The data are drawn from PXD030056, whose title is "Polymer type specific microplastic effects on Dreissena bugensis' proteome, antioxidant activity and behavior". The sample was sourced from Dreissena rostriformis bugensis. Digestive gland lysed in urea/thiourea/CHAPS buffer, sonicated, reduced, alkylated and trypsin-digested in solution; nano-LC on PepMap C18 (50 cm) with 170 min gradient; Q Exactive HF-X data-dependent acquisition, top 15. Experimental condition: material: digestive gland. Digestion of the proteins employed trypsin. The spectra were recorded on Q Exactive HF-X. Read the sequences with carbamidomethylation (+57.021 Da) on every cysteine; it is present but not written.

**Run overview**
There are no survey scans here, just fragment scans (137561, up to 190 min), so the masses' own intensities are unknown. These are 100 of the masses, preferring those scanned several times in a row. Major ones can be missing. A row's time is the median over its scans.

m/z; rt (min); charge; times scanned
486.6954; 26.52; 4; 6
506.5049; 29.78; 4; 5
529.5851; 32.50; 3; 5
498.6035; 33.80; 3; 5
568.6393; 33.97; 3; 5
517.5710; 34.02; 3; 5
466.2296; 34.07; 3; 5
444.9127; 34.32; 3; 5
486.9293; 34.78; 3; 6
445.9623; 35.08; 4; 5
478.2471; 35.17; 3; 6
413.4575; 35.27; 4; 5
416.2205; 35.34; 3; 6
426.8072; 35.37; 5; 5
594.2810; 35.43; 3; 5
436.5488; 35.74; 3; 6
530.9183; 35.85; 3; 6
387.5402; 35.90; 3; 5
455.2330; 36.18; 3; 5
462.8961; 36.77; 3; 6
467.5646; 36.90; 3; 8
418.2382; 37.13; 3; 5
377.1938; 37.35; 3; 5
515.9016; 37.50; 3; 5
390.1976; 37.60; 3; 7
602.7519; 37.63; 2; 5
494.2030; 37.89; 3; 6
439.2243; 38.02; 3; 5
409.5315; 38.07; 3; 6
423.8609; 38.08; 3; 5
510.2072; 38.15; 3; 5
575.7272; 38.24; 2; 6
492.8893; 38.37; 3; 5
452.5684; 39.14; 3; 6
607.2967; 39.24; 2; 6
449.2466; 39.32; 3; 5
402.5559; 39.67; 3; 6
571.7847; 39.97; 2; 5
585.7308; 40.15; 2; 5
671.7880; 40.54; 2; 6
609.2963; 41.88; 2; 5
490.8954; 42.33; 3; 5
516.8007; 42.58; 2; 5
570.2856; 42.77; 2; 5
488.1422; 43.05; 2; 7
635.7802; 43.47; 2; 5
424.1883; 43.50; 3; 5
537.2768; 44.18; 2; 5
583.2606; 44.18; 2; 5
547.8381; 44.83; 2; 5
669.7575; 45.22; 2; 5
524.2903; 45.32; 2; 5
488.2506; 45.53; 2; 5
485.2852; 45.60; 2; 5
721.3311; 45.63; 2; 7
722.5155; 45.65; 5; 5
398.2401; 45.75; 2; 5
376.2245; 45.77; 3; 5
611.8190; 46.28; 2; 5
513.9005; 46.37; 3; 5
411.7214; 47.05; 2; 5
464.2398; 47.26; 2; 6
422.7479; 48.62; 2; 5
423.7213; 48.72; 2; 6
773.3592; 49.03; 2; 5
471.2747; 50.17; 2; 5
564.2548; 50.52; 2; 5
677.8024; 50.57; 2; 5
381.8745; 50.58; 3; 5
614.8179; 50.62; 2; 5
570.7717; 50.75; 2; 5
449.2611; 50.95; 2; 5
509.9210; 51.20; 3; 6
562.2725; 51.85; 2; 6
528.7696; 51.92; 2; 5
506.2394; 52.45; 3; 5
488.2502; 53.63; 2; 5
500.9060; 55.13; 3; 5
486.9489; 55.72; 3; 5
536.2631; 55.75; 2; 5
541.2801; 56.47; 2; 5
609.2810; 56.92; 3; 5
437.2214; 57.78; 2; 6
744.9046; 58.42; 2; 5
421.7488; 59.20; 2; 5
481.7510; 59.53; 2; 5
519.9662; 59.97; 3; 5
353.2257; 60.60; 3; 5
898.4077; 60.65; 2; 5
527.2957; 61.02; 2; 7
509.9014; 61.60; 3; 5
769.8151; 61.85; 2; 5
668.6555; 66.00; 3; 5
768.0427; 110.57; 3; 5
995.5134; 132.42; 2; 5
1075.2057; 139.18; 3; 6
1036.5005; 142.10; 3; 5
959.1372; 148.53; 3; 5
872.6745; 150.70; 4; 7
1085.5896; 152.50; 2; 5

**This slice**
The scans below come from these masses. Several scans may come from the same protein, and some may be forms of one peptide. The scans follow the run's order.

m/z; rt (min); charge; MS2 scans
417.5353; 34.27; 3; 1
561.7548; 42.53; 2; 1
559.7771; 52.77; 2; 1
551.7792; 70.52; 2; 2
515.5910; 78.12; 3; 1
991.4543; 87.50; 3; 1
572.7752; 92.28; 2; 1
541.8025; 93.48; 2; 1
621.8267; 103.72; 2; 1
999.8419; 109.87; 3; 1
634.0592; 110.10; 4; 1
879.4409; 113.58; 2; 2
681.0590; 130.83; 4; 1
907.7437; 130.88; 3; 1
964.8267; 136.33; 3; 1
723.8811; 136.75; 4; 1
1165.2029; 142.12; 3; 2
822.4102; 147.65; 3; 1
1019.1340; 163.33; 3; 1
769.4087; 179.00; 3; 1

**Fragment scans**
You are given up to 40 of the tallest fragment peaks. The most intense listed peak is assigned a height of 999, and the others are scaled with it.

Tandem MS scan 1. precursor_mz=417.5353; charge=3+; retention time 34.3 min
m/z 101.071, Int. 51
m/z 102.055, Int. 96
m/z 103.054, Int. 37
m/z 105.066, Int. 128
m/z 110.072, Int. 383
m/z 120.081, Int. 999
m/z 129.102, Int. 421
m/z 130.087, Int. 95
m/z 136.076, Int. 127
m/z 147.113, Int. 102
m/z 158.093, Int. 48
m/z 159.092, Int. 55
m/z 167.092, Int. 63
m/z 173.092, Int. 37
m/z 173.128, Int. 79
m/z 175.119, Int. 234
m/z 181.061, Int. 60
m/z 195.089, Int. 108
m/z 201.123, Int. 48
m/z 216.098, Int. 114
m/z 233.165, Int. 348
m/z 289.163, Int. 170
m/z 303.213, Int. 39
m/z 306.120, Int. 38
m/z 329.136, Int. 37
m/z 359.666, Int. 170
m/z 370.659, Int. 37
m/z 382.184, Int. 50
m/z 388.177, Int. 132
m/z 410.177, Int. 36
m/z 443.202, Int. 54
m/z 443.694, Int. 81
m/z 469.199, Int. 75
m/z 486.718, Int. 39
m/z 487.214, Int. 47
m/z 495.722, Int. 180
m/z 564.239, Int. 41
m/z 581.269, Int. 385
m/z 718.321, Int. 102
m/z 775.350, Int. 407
Labelled peaks: y1 (175.119), y2 (289.163), y4 (581.269), y5 (718.321), y5²⁺ (359.666), y6 (775.350), y6²⁺ (388.177), y8²⁺ (495.722), y1-NH3 (158.093), y4-NH3 (564.239), y7-H2O²⁺ (443.202), y7-NH3²⁺ (443.694), y8-H2O²⁺ (486.718), y8-NH3²⁺ (487.214), a2 (233.165), internal GH-CO (167.092), internal IS-CO (173.128), internal GH (195.089), internal IS (201.123), internal SQ (216.098), internal SQGH (410.177), immonium Q (101.071), immonium E (102.055), immonium H (110.072), immonium F (120.081), immonium Y (136.076)
Ranking:
* FISQGHYENR - 0.99
Protein: Vacuolar proton pump subunit B (DPMN_165853, A0A9D4EXM6, Dreissena polymorpha)

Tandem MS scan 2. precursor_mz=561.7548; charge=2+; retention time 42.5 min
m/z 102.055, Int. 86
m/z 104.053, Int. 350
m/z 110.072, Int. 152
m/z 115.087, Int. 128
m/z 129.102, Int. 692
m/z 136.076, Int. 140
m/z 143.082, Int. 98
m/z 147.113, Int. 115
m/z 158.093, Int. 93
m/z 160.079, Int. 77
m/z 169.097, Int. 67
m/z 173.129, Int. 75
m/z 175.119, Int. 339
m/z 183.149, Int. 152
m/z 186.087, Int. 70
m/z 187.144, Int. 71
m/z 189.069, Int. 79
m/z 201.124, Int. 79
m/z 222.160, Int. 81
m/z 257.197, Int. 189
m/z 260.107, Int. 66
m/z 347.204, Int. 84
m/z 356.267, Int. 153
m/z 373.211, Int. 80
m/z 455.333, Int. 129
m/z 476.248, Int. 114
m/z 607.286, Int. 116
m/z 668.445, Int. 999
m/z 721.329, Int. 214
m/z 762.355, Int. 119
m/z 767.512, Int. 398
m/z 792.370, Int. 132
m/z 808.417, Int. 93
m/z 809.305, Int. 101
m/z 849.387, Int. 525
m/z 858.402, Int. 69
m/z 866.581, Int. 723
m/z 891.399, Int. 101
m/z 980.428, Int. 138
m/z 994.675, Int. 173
Labelled peaks: y1 (175.119), y3 (347.204), y4 (476.248), y5 (607.286), y6 (721.329), y7 (792.370), y8 (849.387), y9 (980.428), b2 (143.082), y1-NH3 (158.093), a2 (115.087), internal AMG (260.107), immonium E (102.055), immonium M (104.053)
Ranking:
* AAMGANMETAR - 0.99
Protein: Vacuolar proton pump subunit B (DPMN_165853, A0A9D4EXM6, Dreissena polymorpha)

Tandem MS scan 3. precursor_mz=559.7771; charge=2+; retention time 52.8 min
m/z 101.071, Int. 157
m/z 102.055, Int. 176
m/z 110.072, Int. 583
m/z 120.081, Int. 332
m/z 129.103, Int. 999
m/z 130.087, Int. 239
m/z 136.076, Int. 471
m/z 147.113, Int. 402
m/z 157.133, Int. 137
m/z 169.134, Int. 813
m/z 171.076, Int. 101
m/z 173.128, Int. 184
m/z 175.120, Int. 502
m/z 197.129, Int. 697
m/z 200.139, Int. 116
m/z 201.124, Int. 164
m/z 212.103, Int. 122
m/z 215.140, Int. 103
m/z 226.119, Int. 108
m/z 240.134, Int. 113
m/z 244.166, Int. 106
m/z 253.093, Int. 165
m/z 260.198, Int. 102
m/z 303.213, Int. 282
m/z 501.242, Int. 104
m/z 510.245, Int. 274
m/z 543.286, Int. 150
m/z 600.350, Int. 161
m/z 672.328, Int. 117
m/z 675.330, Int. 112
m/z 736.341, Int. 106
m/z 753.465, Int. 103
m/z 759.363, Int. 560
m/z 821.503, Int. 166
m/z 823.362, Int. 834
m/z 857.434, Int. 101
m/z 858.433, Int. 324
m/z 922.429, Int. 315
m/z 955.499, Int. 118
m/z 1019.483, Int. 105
Labelled peaks: y1 (175.120), y7 (823.362), y8 (922.429), y9 (1019.483), y9²⁺ (510.245), b2 (197.129), y5-CH4SO (543.286), y6-CH4SO (672.328), y7-CH4SO (759.363), y8-CH4SO (858.433), y9-H2O²⁺ (501.242), a2 (169.134), immonium E (102.055)
Ranking:
* VPVSEDM(ox)LGR - 0.99
Protein: Vacuolar proton pump subunit B (DPMN_165853, A0A9D4EXM6, Dreissena polymorpha)

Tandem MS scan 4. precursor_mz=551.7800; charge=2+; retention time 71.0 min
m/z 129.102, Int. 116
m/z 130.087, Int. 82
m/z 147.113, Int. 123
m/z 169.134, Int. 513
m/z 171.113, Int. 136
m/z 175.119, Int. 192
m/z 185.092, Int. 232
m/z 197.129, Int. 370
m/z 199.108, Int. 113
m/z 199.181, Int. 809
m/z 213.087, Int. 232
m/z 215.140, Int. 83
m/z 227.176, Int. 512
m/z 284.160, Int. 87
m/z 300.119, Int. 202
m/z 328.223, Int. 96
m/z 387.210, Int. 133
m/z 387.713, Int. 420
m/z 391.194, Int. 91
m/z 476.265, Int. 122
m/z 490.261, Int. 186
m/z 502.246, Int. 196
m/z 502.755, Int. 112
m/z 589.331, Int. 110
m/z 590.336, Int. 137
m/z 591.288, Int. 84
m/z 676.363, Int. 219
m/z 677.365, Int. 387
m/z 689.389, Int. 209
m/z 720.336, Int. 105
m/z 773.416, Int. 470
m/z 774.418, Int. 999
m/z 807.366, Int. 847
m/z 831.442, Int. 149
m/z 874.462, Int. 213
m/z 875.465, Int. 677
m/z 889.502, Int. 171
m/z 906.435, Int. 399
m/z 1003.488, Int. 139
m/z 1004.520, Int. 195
Relative to scan 3, the neutral mass is about 15.99 Da lighter. Recurring here: scan 3's b2 and y1. Moved by the same mass, divided by the ion's charge: scan 3's y7 to 807.366, y8 to 906.435, y9 to 1003.488, y9²⁺ to 502.246.
Labelled peaks: y1 (175.119), y4 (476.265), y5 (591.288), y6 (720.336), y7 (807.366), y8 (906.435), y9 (1003.488), y9²⁺ (502.246), b2 (197.129), a2 (169.134), internal PVS (284.160)
Ranking:
* VPVSEDMLGR - 0.99
Protein: Vacuolar proton pump subunit B (DPMN_165853, A0A9D4EXM6, Dreissena polymorpha)

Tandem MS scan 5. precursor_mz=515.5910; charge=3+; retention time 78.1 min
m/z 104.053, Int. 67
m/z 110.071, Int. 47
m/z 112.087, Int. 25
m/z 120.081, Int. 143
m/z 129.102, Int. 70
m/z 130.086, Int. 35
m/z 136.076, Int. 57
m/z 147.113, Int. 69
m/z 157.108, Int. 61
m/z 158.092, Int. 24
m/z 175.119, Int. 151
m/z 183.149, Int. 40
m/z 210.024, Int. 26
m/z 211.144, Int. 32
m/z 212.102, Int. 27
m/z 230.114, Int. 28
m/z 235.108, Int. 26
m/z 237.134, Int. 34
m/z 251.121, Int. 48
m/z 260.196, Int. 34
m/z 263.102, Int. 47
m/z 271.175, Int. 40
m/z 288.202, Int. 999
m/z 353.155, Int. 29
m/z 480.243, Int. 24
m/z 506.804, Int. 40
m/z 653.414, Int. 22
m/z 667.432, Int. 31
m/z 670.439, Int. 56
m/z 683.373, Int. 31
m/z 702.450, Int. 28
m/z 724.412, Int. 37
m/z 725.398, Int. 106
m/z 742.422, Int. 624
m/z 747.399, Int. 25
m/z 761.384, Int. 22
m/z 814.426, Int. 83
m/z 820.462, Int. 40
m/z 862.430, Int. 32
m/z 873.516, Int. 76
Labelled peaks: y1 (147.113), y2 (260.196), y7 (814.426), y1-H2O (129.102), y1-NH3 (130.086), a2 (251.121), immonium M (104.053), immonium H (110.071), immonium F (120.081)
Ranking:
* MFTNHVPNVDELK isolated at M+1 - 0.60
Protein: Prenylcysteine lyase domain-containing protein (DPMN_011423, A0A9D4N3L3, Dreissena polymorpha), if the peptide is right

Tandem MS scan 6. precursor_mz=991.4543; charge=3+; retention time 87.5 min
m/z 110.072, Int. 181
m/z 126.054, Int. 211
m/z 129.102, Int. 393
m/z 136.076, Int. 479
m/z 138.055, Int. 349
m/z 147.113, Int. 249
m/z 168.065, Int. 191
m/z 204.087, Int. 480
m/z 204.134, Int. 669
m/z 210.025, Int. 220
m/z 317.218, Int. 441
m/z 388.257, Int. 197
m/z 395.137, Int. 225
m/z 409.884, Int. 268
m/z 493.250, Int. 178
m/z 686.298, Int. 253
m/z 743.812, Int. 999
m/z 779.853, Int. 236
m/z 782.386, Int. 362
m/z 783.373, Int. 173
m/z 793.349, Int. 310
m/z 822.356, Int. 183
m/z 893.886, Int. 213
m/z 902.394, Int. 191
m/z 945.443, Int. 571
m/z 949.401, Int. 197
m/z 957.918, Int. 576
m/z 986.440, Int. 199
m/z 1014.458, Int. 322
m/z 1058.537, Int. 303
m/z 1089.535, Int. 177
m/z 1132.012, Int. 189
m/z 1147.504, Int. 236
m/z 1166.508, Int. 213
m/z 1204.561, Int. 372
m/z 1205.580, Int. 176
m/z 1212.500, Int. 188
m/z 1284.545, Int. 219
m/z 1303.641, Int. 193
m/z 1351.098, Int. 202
Labelled peaks: y1 (147.113), y2 (204.134), y3 (317.218), y4 (388.257), y7 (782.386), y8 (945.443), y9 (1058.537), y24²⁺ (1351.098), b11 (1147.504), b12 (1284.545), b13²⁺ (686.298), b14²⁺ (743.812), b15²⁺ (793.349), b17²⁺ (893.886), b18²⁺ (957.918), b19²⁺ (1014.458), y1-H2O (129.102), b18-NH3²⁺ (949.401), internal YAC (395.137), immonium H (110.072), immonium Y (136.076)
Ranking:
* SAIGEGMTREDHSDVSNQLYACYAIGK - 0.99
Protein: Vacuolar proton pump subunit B (DPMN_165853, A0A9D4EXM6, Dreissena polymorpha)

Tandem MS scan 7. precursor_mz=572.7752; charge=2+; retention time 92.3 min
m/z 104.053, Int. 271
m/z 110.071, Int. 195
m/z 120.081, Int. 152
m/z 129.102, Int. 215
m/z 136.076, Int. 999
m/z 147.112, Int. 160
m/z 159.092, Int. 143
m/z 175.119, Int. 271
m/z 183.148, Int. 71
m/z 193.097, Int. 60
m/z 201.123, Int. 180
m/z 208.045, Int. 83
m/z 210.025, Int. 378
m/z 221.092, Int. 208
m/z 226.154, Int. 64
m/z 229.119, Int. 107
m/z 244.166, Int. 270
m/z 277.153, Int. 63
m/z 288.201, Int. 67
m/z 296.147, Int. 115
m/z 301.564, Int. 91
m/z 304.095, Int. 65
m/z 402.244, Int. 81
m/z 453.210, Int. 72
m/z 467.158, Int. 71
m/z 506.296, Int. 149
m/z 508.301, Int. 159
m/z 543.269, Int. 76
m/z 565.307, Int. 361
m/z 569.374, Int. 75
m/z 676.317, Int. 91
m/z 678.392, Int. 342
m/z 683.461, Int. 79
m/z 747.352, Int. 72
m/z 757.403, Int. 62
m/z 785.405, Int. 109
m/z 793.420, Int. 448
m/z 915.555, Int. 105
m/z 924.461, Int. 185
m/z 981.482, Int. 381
Labelled peaks: y1 (175.119), y2 (288.201), y3 (402.244), y4 (565.307), y5 (678.392), y6 (793.420), y7 (924.461), y8 (981.482), b2 (221.092), b4 (467.158), a2 (193.097), internal DI-CO (201.123), internal DI (229.119), internal IY (277.153), internal GMD (304.095), immonium M (104.053), immonium Y (136.076)
Ranking:
* YGMDIYNIR - 0.99
Protein: Prenylcysteine lyase domain-containing protein (DPMN_011423, A0A9D4N3L3, Dreissena polymorpha)

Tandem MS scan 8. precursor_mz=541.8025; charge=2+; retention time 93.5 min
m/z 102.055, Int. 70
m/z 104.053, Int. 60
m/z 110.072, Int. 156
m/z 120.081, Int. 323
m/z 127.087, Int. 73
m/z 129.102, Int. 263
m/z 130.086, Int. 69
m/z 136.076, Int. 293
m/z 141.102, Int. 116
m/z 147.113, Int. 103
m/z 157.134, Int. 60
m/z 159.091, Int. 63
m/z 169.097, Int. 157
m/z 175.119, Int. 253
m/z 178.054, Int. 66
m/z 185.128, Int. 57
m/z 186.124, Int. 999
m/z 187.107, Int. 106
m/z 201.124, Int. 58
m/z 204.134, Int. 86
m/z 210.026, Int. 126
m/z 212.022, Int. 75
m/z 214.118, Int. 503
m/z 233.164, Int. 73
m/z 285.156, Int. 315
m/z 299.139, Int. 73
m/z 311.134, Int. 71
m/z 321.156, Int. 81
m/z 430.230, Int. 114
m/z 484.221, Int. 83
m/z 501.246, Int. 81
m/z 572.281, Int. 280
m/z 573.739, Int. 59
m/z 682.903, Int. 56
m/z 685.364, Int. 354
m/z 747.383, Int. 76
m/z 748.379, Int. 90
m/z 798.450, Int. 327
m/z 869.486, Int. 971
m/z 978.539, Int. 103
Labelled peaks: y1 (175.119), y3 (501.246), y4 (572.281), y5 (685.364), y6 (798.450), y7 (869.486), b2 (214.118), b3 (285.156), y2-NH3 (321.156), y3-NH3 (484.221), a2 (186.124), internal AL-CO (157.134), internal AL (185.128), immonium Y (136.076)
Ranking:
* NVALLAYYR - 0.99
Protein: Prenylcysteine lyase domain-containing protein (DPMN_011423, A0A9D4N3L3, Dreissena polymorpha)

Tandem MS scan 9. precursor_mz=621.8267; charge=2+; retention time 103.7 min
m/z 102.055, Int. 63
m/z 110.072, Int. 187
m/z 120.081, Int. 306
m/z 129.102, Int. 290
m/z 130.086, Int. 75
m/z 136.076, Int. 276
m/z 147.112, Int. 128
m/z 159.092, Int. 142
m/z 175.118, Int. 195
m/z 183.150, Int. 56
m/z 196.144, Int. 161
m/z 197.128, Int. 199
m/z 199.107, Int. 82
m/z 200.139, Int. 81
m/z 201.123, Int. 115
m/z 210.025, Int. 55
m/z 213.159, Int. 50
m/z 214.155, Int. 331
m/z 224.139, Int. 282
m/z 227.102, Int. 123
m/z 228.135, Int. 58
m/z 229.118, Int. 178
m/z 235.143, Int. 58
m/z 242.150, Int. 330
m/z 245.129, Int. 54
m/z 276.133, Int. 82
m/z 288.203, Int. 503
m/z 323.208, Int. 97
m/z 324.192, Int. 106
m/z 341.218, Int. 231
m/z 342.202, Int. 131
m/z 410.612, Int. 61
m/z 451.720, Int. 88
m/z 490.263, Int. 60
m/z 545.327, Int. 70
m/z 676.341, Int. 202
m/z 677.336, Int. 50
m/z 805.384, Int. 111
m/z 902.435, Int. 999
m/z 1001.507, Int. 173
Labelled peaks: y1 (175.118), y2 (288.203), y4 (490.263), y5 (676.341), y6 (805.384), y7 (902.435), y7²⁺ (451.720), y8 (1001.507), b2 (242.150), b3 (341.218), b2-H2O (224.139), b3-H2O (323.208), b3-NH3 (324.192), a2 (214.155), internal VP (197.128), internal PE-CO (199.107), internal DL-CO (201.123), internal LV (213.159), internal PE (227.102), internal DL (229.118), immonium E (102.055), immonium W (159.092)
Ranking:
* QLVPEWSDLR - 0.99
Protein: Prenylcysteine lyase domain-containing protein (DPMN_011423, A0A9D4N3L3, Dreissena polymorpha)

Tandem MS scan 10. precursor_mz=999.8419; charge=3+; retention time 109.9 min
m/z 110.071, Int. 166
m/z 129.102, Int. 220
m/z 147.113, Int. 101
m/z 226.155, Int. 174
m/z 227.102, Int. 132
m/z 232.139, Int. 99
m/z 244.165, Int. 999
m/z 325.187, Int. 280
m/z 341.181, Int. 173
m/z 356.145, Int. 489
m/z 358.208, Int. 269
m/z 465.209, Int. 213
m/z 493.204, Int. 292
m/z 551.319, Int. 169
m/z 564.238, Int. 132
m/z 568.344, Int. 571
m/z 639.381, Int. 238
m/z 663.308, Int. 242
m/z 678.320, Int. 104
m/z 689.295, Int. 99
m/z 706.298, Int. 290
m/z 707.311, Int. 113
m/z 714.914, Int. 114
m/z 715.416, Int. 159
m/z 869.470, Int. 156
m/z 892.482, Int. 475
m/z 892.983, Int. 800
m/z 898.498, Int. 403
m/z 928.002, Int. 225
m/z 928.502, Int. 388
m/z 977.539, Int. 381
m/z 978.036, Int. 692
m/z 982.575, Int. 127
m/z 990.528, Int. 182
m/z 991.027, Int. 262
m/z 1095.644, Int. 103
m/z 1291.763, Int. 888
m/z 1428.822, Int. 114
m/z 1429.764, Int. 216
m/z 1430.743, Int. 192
Labelled peaks: y1 (147.113), y7 (869.470), y8 (982.575), y9 (1095.644), y17²⁺ (990.528), y1-H2O (129.102), y17²⁺+i (991.027)
Ranking:
* DVQAM(ox)KAVVGEEALTPEDLLYLEFLGK isolated at M+3 - 0.25
* DVQ(deam)AM(ox)KAVVGEEALTPEDLLYLEFLGK isolated at M+2 - 0.20
Deamidation and a 13C precursor both add about 1 Da.
Protein: Vacuolar proton pump subunit B (DPMN_165853, A0A9D4EXM6, Dreissena polymorpha), if the peptide is right

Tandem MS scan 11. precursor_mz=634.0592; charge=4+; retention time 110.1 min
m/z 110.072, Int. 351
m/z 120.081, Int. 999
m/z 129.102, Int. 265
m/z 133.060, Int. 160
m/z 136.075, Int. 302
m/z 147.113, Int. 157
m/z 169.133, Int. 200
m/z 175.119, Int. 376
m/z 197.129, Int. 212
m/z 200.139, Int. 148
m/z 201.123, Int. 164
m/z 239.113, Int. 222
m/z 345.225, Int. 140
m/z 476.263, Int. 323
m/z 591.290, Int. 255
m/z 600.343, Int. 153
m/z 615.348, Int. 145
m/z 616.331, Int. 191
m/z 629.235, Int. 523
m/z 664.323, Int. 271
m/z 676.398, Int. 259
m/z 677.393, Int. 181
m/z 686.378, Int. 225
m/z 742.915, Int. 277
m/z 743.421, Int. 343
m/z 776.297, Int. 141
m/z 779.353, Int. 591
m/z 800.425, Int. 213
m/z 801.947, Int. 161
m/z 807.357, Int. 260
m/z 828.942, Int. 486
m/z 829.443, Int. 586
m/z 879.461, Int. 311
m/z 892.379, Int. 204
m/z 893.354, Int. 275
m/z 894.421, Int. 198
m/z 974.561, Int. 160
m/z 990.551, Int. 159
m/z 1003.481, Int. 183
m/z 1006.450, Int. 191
Relative to scan 4, this peptide measures about 1430.66 Da heavier. Recurring here: scan 4's y1, y4, y5, y7 and y9.
Labelled peaks: y1 (175.119), y3 (345.225), y4 (476.263), y5 (591.290), y7 (807.357), y9 (1003.481), y12²⁺ (686.378), y13²⁺ (742.915), y14²⁺ (800.425), y15²⁺ (828.942), y16²⁺ (879.461), b2 (239.113), b5 (629.235), b6 (776.297), internal VP-CO (169.133), internal VP (197.129), immonium H (110.072), immonium F (120.081), y13²⁺+i (743.421), y15²⁺+i (829.443)
Ranking:
* HTTCEFTGDILRVPVSEDMLGR - 0.99
Protein: Vacuolar proton pump subunit B (DPMN_165853, A0A9D4EXM6, Dreissena polymorpha)

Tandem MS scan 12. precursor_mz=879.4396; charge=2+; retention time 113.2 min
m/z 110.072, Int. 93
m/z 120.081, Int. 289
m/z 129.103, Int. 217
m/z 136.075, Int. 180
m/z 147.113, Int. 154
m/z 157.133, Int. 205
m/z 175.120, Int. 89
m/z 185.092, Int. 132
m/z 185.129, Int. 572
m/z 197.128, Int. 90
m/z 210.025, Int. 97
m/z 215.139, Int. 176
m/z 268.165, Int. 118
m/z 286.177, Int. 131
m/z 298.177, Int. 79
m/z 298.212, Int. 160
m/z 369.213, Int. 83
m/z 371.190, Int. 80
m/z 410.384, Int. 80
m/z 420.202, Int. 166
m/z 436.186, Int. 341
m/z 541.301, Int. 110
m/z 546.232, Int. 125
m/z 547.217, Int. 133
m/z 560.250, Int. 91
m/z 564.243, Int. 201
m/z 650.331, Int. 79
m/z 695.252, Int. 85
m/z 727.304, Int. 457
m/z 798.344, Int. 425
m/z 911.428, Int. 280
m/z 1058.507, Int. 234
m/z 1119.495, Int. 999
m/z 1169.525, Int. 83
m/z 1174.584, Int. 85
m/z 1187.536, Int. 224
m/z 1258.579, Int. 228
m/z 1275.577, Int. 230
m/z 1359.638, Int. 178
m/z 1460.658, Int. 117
Labelled peaks: y1 (147.113), y3 (436.186), y4 (564.243), y5 (727.304), y6 (798.344), y7 (911.428), y8 (1058.507), y9 (1187.536), y10 (1258.579), y11 (1359.638), y12 (1460.658), b2 (185.129), b3 (298.212), y1-H2O (129.103), y4-H2O (546.232), y4-NH3 (547.217), y9-H2O (1169.525), a2 (157.133), internal LT-H2O (197.128), internal LT (215.139), internal ALT-H2O (268.165), internal ALT (286.177), immonium F (120.081), immonium Y (136.075)
Ranking:
* IALTTAEFLAYQCEK - 0.99
Protein: Vacuolar proton pump subunit B (DPMN_165853, A0A9D4EXM6, Dreissena polymorpha)

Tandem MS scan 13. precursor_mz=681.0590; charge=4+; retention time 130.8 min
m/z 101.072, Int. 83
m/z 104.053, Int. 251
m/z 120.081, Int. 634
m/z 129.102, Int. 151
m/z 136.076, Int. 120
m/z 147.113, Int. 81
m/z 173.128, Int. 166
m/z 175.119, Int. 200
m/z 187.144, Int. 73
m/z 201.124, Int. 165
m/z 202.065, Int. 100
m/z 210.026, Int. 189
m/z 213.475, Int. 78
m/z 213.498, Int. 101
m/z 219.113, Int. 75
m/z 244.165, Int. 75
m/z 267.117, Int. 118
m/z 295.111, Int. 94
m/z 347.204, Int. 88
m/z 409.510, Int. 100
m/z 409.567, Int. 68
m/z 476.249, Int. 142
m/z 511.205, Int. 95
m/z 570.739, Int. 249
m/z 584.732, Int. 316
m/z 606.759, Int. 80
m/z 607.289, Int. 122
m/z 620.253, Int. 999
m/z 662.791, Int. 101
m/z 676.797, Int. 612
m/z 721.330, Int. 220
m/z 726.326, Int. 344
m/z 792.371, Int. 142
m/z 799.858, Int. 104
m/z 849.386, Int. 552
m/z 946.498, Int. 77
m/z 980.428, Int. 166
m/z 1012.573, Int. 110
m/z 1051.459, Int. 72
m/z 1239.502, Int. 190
Labelled peaks: y1 (175.119), y3 (347.204), y4 (476.249), y5 (607.289), y6 (721.330), y7 (792.371), y8 (849.386), y9 (980.428), y10 (1051.459), b2 (201.124), b9²⁺ (511.205), b10²⁺ (584.732), b11 (1239.502), b11²⁺ (620.253), b12²⁺ (676.797), b13²⁺ (726.326), b14²⁺ (799.858), a2 (173.128), internal FA (219.113), immonium M (104.053), immonium F (120.081)
Ranking:
* SIHDDHSDNFAIVFAAMGANMETAR isolated at M+1 - 0.99
Protein: Vacuolar proton pump subunit B (DPMN_165853, A0A9D4EXM6, Dreissena polymorpha)

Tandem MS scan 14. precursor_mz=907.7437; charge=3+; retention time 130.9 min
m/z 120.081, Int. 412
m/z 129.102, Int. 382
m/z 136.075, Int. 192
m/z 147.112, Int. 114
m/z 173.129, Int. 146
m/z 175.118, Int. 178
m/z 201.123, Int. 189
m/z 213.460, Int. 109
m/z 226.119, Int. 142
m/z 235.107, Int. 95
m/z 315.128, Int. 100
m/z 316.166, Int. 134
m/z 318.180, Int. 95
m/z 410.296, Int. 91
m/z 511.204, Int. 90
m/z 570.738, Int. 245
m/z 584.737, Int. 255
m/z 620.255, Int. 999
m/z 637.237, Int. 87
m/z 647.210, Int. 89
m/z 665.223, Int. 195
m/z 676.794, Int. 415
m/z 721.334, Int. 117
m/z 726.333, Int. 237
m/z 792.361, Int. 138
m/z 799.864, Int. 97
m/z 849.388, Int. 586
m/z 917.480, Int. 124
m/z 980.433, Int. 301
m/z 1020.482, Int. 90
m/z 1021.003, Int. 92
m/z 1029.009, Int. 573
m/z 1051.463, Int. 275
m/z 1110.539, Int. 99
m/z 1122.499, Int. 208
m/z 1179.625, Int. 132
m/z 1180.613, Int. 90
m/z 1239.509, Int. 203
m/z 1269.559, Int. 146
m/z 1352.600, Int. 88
Labelled peaks: y1 (175.118), y6 (721.334), y7 (792.361), y8 (849.388), y9 (980.433), y10 (1051.463), y11 (1122.499), y12 (1269.559), b2 (201.123), b9²⁺ (511.204), b10²⁺ (584.737), b11 (1239.509), b11²⁺ (620.255), b12 (1352.600), b12²⁺ (676.794), b13²⁺ (726.333), b14²⁺ (799.864), a2 (173.129), internal VFA (318.180), immonium F (120.081)
Ranking:
* SIHDDHSDNFAIVFAAMGANMETAR isolated at M+1 - 0.99
Protein: Vacuolar proton pump subunit B (DPMN_165853, A0A9D4EXM6, Dreissena polymorpha)

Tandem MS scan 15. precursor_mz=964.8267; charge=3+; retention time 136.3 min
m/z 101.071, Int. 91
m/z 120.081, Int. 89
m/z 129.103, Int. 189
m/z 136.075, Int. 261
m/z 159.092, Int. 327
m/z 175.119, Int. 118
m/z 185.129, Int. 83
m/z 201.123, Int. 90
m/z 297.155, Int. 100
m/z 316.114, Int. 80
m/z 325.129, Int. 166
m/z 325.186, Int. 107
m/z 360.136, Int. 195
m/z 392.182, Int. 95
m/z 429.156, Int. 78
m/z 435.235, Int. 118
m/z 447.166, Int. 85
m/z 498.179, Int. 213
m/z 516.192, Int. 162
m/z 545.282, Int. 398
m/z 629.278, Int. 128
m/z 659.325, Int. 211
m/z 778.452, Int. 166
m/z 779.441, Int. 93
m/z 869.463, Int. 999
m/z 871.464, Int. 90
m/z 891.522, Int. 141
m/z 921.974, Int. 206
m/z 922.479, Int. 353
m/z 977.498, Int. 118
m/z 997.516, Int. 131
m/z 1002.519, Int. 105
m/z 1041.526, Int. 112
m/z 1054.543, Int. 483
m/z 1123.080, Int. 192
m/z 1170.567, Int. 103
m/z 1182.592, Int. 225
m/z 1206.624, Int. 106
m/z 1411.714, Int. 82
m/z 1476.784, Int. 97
Labelled peaks: y1 (175.119), y4 (545.282), y5 (659.325), y7 (869.463), y7²⁺ (435.235), y8 (997.516), y9 (1054.543), y10 (1182.592), b2 (185.129), b8 (778.452), b9 (891.522), b12 (1206.624), internal AED (316.114), internal PIN (325.186), internal DYL (392.182), immonium Q (101.071), immonium Y (136.075), immonium W (159.092)
Ranking:
* AIDKGPPVLAEDYLDIQGQPINPWSR - 0.90
Protein: Vacuolar proton pump subunit B (DPMN_165853, A0A9D4EXM6, Dreissena polymorpha)

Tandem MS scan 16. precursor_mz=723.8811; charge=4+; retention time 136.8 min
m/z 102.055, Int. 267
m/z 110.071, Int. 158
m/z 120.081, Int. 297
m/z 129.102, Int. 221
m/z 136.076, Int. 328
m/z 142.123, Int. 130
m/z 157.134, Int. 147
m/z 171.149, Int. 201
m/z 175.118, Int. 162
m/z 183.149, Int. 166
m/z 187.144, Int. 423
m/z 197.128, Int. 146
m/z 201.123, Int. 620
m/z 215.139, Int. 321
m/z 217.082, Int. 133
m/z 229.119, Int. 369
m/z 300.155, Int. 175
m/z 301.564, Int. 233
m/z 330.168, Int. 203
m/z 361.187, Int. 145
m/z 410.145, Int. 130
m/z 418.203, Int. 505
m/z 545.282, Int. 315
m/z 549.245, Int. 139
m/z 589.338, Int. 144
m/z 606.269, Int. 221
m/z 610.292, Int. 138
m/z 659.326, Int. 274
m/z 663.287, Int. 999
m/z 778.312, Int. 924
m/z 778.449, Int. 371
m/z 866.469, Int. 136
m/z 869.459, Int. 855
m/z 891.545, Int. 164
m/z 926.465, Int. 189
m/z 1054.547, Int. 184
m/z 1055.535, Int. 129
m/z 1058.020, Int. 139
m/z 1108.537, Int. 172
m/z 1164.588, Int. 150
Same neutral mass as scan 15, in a different charge state and at about the same time. Shared peaks include that scan's b8, y1, y4, y5, y7 and y9.
Labelled peaks: y1 (175.118), y4 (545.282), y5 (659.326), y5²⁺ (330.168), y7 (869.459), y9 (1054.547), y18²⁺ (1058.020), b3 (300.155), b8 (778.449), b9 (891.545), y10-H2O (1164.588), a2 (157.134), immonium E (102.055), immonium Y (136.076)
Ranking:
* AIDKGPPVLAEDYLDIQGQPINPWSR - 0.90
Protein: Vacuolar proton pump subunit B (DPMN_165853, A0A9D4EXM6, Dreissena polymorpha)

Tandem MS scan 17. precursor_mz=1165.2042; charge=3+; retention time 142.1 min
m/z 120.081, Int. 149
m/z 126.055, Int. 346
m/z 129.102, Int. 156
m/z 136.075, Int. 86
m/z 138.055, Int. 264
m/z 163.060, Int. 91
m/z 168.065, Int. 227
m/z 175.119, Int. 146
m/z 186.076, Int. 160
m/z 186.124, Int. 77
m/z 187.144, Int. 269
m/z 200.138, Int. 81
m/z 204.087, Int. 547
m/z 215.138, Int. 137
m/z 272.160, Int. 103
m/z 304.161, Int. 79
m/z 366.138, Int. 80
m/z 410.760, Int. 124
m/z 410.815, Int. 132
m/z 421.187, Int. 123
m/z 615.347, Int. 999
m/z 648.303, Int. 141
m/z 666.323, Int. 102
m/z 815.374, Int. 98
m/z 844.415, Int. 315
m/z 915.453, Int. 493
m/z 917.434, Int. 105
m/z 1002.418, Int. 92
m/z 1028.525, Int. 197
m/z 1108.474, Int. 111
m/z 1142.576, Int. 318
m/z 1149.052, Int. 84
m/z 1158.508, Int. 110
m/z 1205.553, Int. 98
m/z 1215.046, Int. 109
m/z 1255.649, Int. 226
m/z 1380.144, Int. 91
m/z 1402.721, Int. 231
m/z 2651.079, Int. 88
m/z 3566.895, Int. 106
Labelled peaks: y1 (175.119), y2 (304.161), y5 (615.347), y7 (844.415), y8 (915.453), y9 (1028.525), y10 (1142.576), y11 (1255.649), y12 (1402.721), b5 (666.323), internal TI-CO (187.144), internal TI (215.138), internal CLF (421.187), immonium F (120.081)
Ranking:
* FFKQDFEENGSM(ox)ENVCLFLNLANDPTIER - 0.90
Protein: Vacuolar proton pump subunit B (DPMN_165853, A0A9D4EXM6, Dreissena polymorpha)

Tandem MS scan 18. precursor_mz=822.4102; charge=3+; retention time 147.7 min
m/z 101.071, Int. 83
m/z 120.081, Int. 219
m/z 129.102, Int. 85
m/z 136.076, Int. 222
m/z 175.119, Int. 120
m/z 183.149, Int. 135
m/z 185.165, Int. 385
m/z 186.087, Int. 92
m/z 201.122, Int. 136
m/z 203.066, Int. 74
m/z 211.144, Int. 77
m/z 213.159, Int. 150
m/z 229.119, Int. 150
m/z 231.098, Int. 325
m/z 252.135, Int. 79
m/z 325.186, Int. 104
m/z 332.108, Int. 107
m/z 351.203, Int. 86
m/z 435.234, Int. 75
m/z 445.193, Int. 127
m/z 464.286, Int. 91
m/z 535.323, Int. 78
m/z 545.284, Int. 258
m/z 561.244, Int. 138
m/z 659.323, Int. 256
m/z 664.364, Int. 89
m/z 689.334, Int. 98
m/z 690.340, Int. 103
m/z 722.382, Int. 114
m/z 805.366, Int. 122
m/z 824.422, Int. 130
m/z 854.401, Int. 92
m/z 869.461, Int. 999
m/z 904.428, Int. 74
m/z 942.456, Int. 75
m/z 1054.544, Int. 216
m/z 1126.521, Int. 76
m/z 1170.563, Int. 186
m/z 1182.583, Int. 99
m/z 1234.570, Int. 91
Relative to scan 15, this peptide measures about 427.25 Da lighter. Recurring here: that scan's y1, y4, y5, y7, y7²⁺ and y9. Shifted by that mass: that scan's b8 to 351.203 (b4 here).
Labelled peaks: y1 (175.119), y4 (545.284), y5 (659.323), y7 (869.461), y7²⁺ (435.234), y9 (1054.544), b3 (252.135), b4 (351.203), b5 (464.286), b6 (535.323), b7 (664.364), b9 (942.456), b11 (1170.563), internal PI-CO (183.149), internal VL-CO (185.165), internal QG (186.087), internal LD-CO (201.122), internal PI (211.144), internal VL (213.159), internal LD (229.119), internal PIN (325.186), immonium Q (101.071), immonium Y (136.076)
Ranking:
* GPPVLAEDYLDIQGQPINPWSR - 0.90
Protein: Vacuolar proton pump subunit B (DPMN_165853, A0A9D4EXM6, Dreissena polymorpha)

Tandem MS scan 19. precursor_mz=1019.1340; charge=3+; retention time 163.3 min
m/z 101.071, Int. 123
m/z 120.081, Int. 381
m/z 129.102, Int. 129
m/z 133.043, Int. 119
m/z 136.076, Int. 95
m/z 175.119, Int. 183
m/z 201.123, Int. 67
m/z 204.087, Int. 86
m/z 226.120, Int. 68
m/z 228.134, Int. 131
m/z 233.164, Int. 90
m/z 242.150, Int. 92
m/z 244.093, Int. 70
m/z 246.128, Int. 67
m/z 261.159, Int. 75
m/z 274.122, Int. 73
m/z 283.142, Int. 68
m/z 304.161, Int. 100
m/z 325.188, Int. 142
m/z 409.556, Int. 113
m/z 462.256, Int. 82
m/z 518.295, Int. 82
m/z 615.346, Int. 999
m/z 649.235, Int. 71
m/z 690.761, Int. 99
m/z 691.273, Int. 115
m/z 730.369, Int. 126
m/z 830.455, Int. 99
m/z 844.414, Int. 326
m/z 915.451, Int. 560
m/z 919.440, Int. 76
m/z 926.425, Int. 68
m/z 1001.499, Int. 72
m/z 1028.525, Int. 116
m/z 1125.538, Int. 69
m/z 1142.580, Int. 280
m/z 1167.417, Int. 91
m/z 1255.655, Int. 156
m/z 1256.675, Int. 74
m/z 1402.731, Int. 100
Compared with scan 17, the neutral mass is about 438.21 Da lighter. Recurring here: scan 17's y2, y5, y7, y8, y9, y10, y11 and y12.
Labelled peaks: y1 (175.119), y2 (304.161), y4 (518.295), y5 (615.346), y6 (730.369), y7 (844.414), y8 (915.451), y9 (1028.525), y10 (1142.580), y11 (1255.655), y12 (1402.731), b2 (244.093), b5 (649.235), b10 (1167.417), y10-NH3 (1125.538), a1 (101.071), internal LN (228.134), internal LF-CO (233.164), internal CL-CO (246.128), internal LF (261.159), internal CL (274.122), immonium F (120.081), immonium C(cam) (133.043)
Ranking:
* QDFEENGSMENVCLFLNLANDPTIER - 0.99
Protein: Vacuolar proton pump subunit B (DPMN_165853, A0A9D4EXM6, Dreissena polymorpha)

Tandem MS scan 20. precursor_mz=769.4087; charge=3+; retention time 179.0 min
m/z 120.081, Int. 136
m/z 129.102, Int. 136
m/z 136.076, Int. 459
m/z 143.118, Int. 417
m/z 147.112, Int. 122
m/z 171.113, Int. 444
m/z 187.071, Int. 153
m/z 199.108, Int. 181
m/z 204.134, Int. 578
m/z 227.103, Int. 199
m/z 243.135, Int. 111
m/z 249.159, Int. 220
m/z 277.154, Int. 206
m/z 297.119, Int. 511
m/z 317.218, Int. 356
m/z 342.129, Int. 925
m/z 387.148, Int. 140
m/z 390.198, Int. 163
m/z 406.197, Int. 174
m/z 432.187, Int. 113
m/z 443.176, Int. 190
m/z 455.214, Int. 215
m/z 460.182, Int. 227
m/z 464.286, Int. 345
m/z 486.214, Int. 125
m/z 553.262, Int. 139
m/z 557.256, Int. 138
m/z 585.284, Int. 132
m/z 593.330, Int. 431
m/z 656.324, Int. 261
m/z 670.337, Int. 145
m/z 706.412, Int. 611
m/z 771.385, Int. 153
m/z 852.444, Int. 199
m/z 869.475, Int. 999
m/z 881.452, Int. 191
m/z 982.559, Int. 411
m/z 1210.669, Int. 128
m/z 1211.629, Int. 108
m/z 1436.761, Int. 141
Labelled peaks: y1 (147.112), y2 (204.134), y3 (317.218), y4 (464.286), y5 (593.330), y6 (706.412), y7 (869.475), y8 (982.559), y10 (1210.669), y12 (1436.761), b2 (171.113), b6 (585.284), b7 (656.324), y1-H2O (129.102), b9-H2O (852.444), a2 (143.118), internal GE (187.071), internal TP (199.108), internal PE (227.103), internal LE (243.135), internal LY-CO (249.159), internal LY (277.154), internal PED (342.129), internal GEEA (387.148), internal YLE (406.197), internal TPED (443.176), internal PEDL (455.214), internal YLEF (553.262), immonium F (120.081), immonium Y (136.076)
Ranking:
* AVVGEEALTPEDLLYLEFLGK - 0.99
Protein: Vacuolar proton pump subunit B (DPMN_165853, A0A9D4EXM6, Dreissena polymorpha)

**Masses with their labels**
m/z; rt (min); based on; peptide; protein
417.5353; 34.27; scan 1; FISQGHYENR; Vacuolar proton pump subunit B (A0A9D4EXM6)
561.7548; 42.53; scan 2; AAMGANMETAR; Vacuolar proton pump subunit B (A0A9D4EXM6)
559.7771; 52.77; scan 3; VPVSEDM(ox)LGR; Vacuolar proton pump subunit B (A0A9D4EXM6)
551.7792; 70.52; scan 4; VPVSEDMLGR; Vacuolar proton pump subunit B (A0A9D4EXM6)
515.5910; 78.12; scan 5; MFTNHVPNVDELK isolated at M+1 (uncertain); Prenylcysteine lyase domain-containing protein (A0A9D4N3L3), if the peptide is right
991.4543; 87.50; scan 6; SAIGEGMTREDHSDVSNQLYACYAIGK; Vacuolar proton pump subunit B (A0A9D4EXM6)
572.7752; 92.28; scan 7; YGMDIYNIR; Prenylcysteine lyase domain-containing protein (A0A9D4N3L3)
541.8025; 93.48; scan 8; NVALLAYYR; Prenylcysteine lyase domain-containing protein (A0A9D4N3L3)
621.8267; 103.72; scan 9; QLVPEWSDLR; Prenylcysteine lyase domain-containing protein (A0A9D4N3L3)
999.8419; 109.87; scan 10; DVQAM(ox)KAVVGEEALTPEDLLYLEFLGK isolated at M+3 (only a guess); Vacuolar proton pump subunit B (A0A9D4EXM6), if the peptide is right
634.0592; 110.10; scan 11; HTTCEFTGDILRVPVSEDMLGR; Vacuolar proton pump subunit B (A0A9D4EXM6)
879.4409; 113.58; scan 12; IALTTAEFLAYQCEK; Vacuolar proton pump subunit B (A0A9D4EXM6)
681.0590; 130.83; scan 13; SIHDDHSDNFAIVFAAMGANMETAR isolated at M+1; Vacuolar proton pump subunit B (A0A9D4EXM6)
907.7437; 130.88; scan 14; SIHDDHSDNFAIVFAAMGANMETAR isolated at M+1; Vacuolar proton pump subunit B (A0A9D4EXM6)
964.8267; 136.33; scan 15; AIDKGPPVLAEDYLDIQGQPINPWSR; Vacuolar proton pump subunit B (A0A9D4EXM6)
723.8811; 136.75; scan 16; AIDKGPPVLAEDYLDIQGQPINPWSR; Vacuolar proton pump subunit B (A0A9D4EXM6)
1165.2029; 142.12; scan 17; FFKQDFEENGSM(ox)ENVCLFLNLANDPTIER; Vacuolar proton pump subunit B (A0A9D4EXM6)
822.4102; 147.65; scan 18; GPPVLAEDYLDIQGQPINPWSR; Vacuolar proton pump subunit B (A0A9D4EXM6)
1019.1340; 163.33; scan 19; QDFEENGSMENVCLFLNLANDPTIER; Vacuolar proton pump subunit B (A0A9D4EXM6)
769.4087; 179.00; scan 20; AVVGEEALTPEDLLYLEFLGK; Vacuolar proton pump subunit B (A0A9D4EXM6)

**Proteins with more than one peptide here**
- Scans 1, 2, 3, 4, 6, 11, 12, 13, 14, 15, 16, 17, 18, 19 and 20: 12 peptides of Vacuolar proton pump subunit B (DPMN_165853, A0A9D4EXM6, Dreissena polymorpha). These scans cover residues 101-122, 130-155, 211-264, 270-284, 397-423, 430-450 and 455-464 of its 522 residues. Scan 10 may belong here too.
- Scans 7, 8 and 9: 3 peptides of Prenylcysteine lyase domain-containing protein (DPMN_011423, A0A9D4N3L3, Dreissena polymorpha). These scans cover residues 144-152, 414-423 and 470-478 of its 501 residues. Scan 5 may belong here too.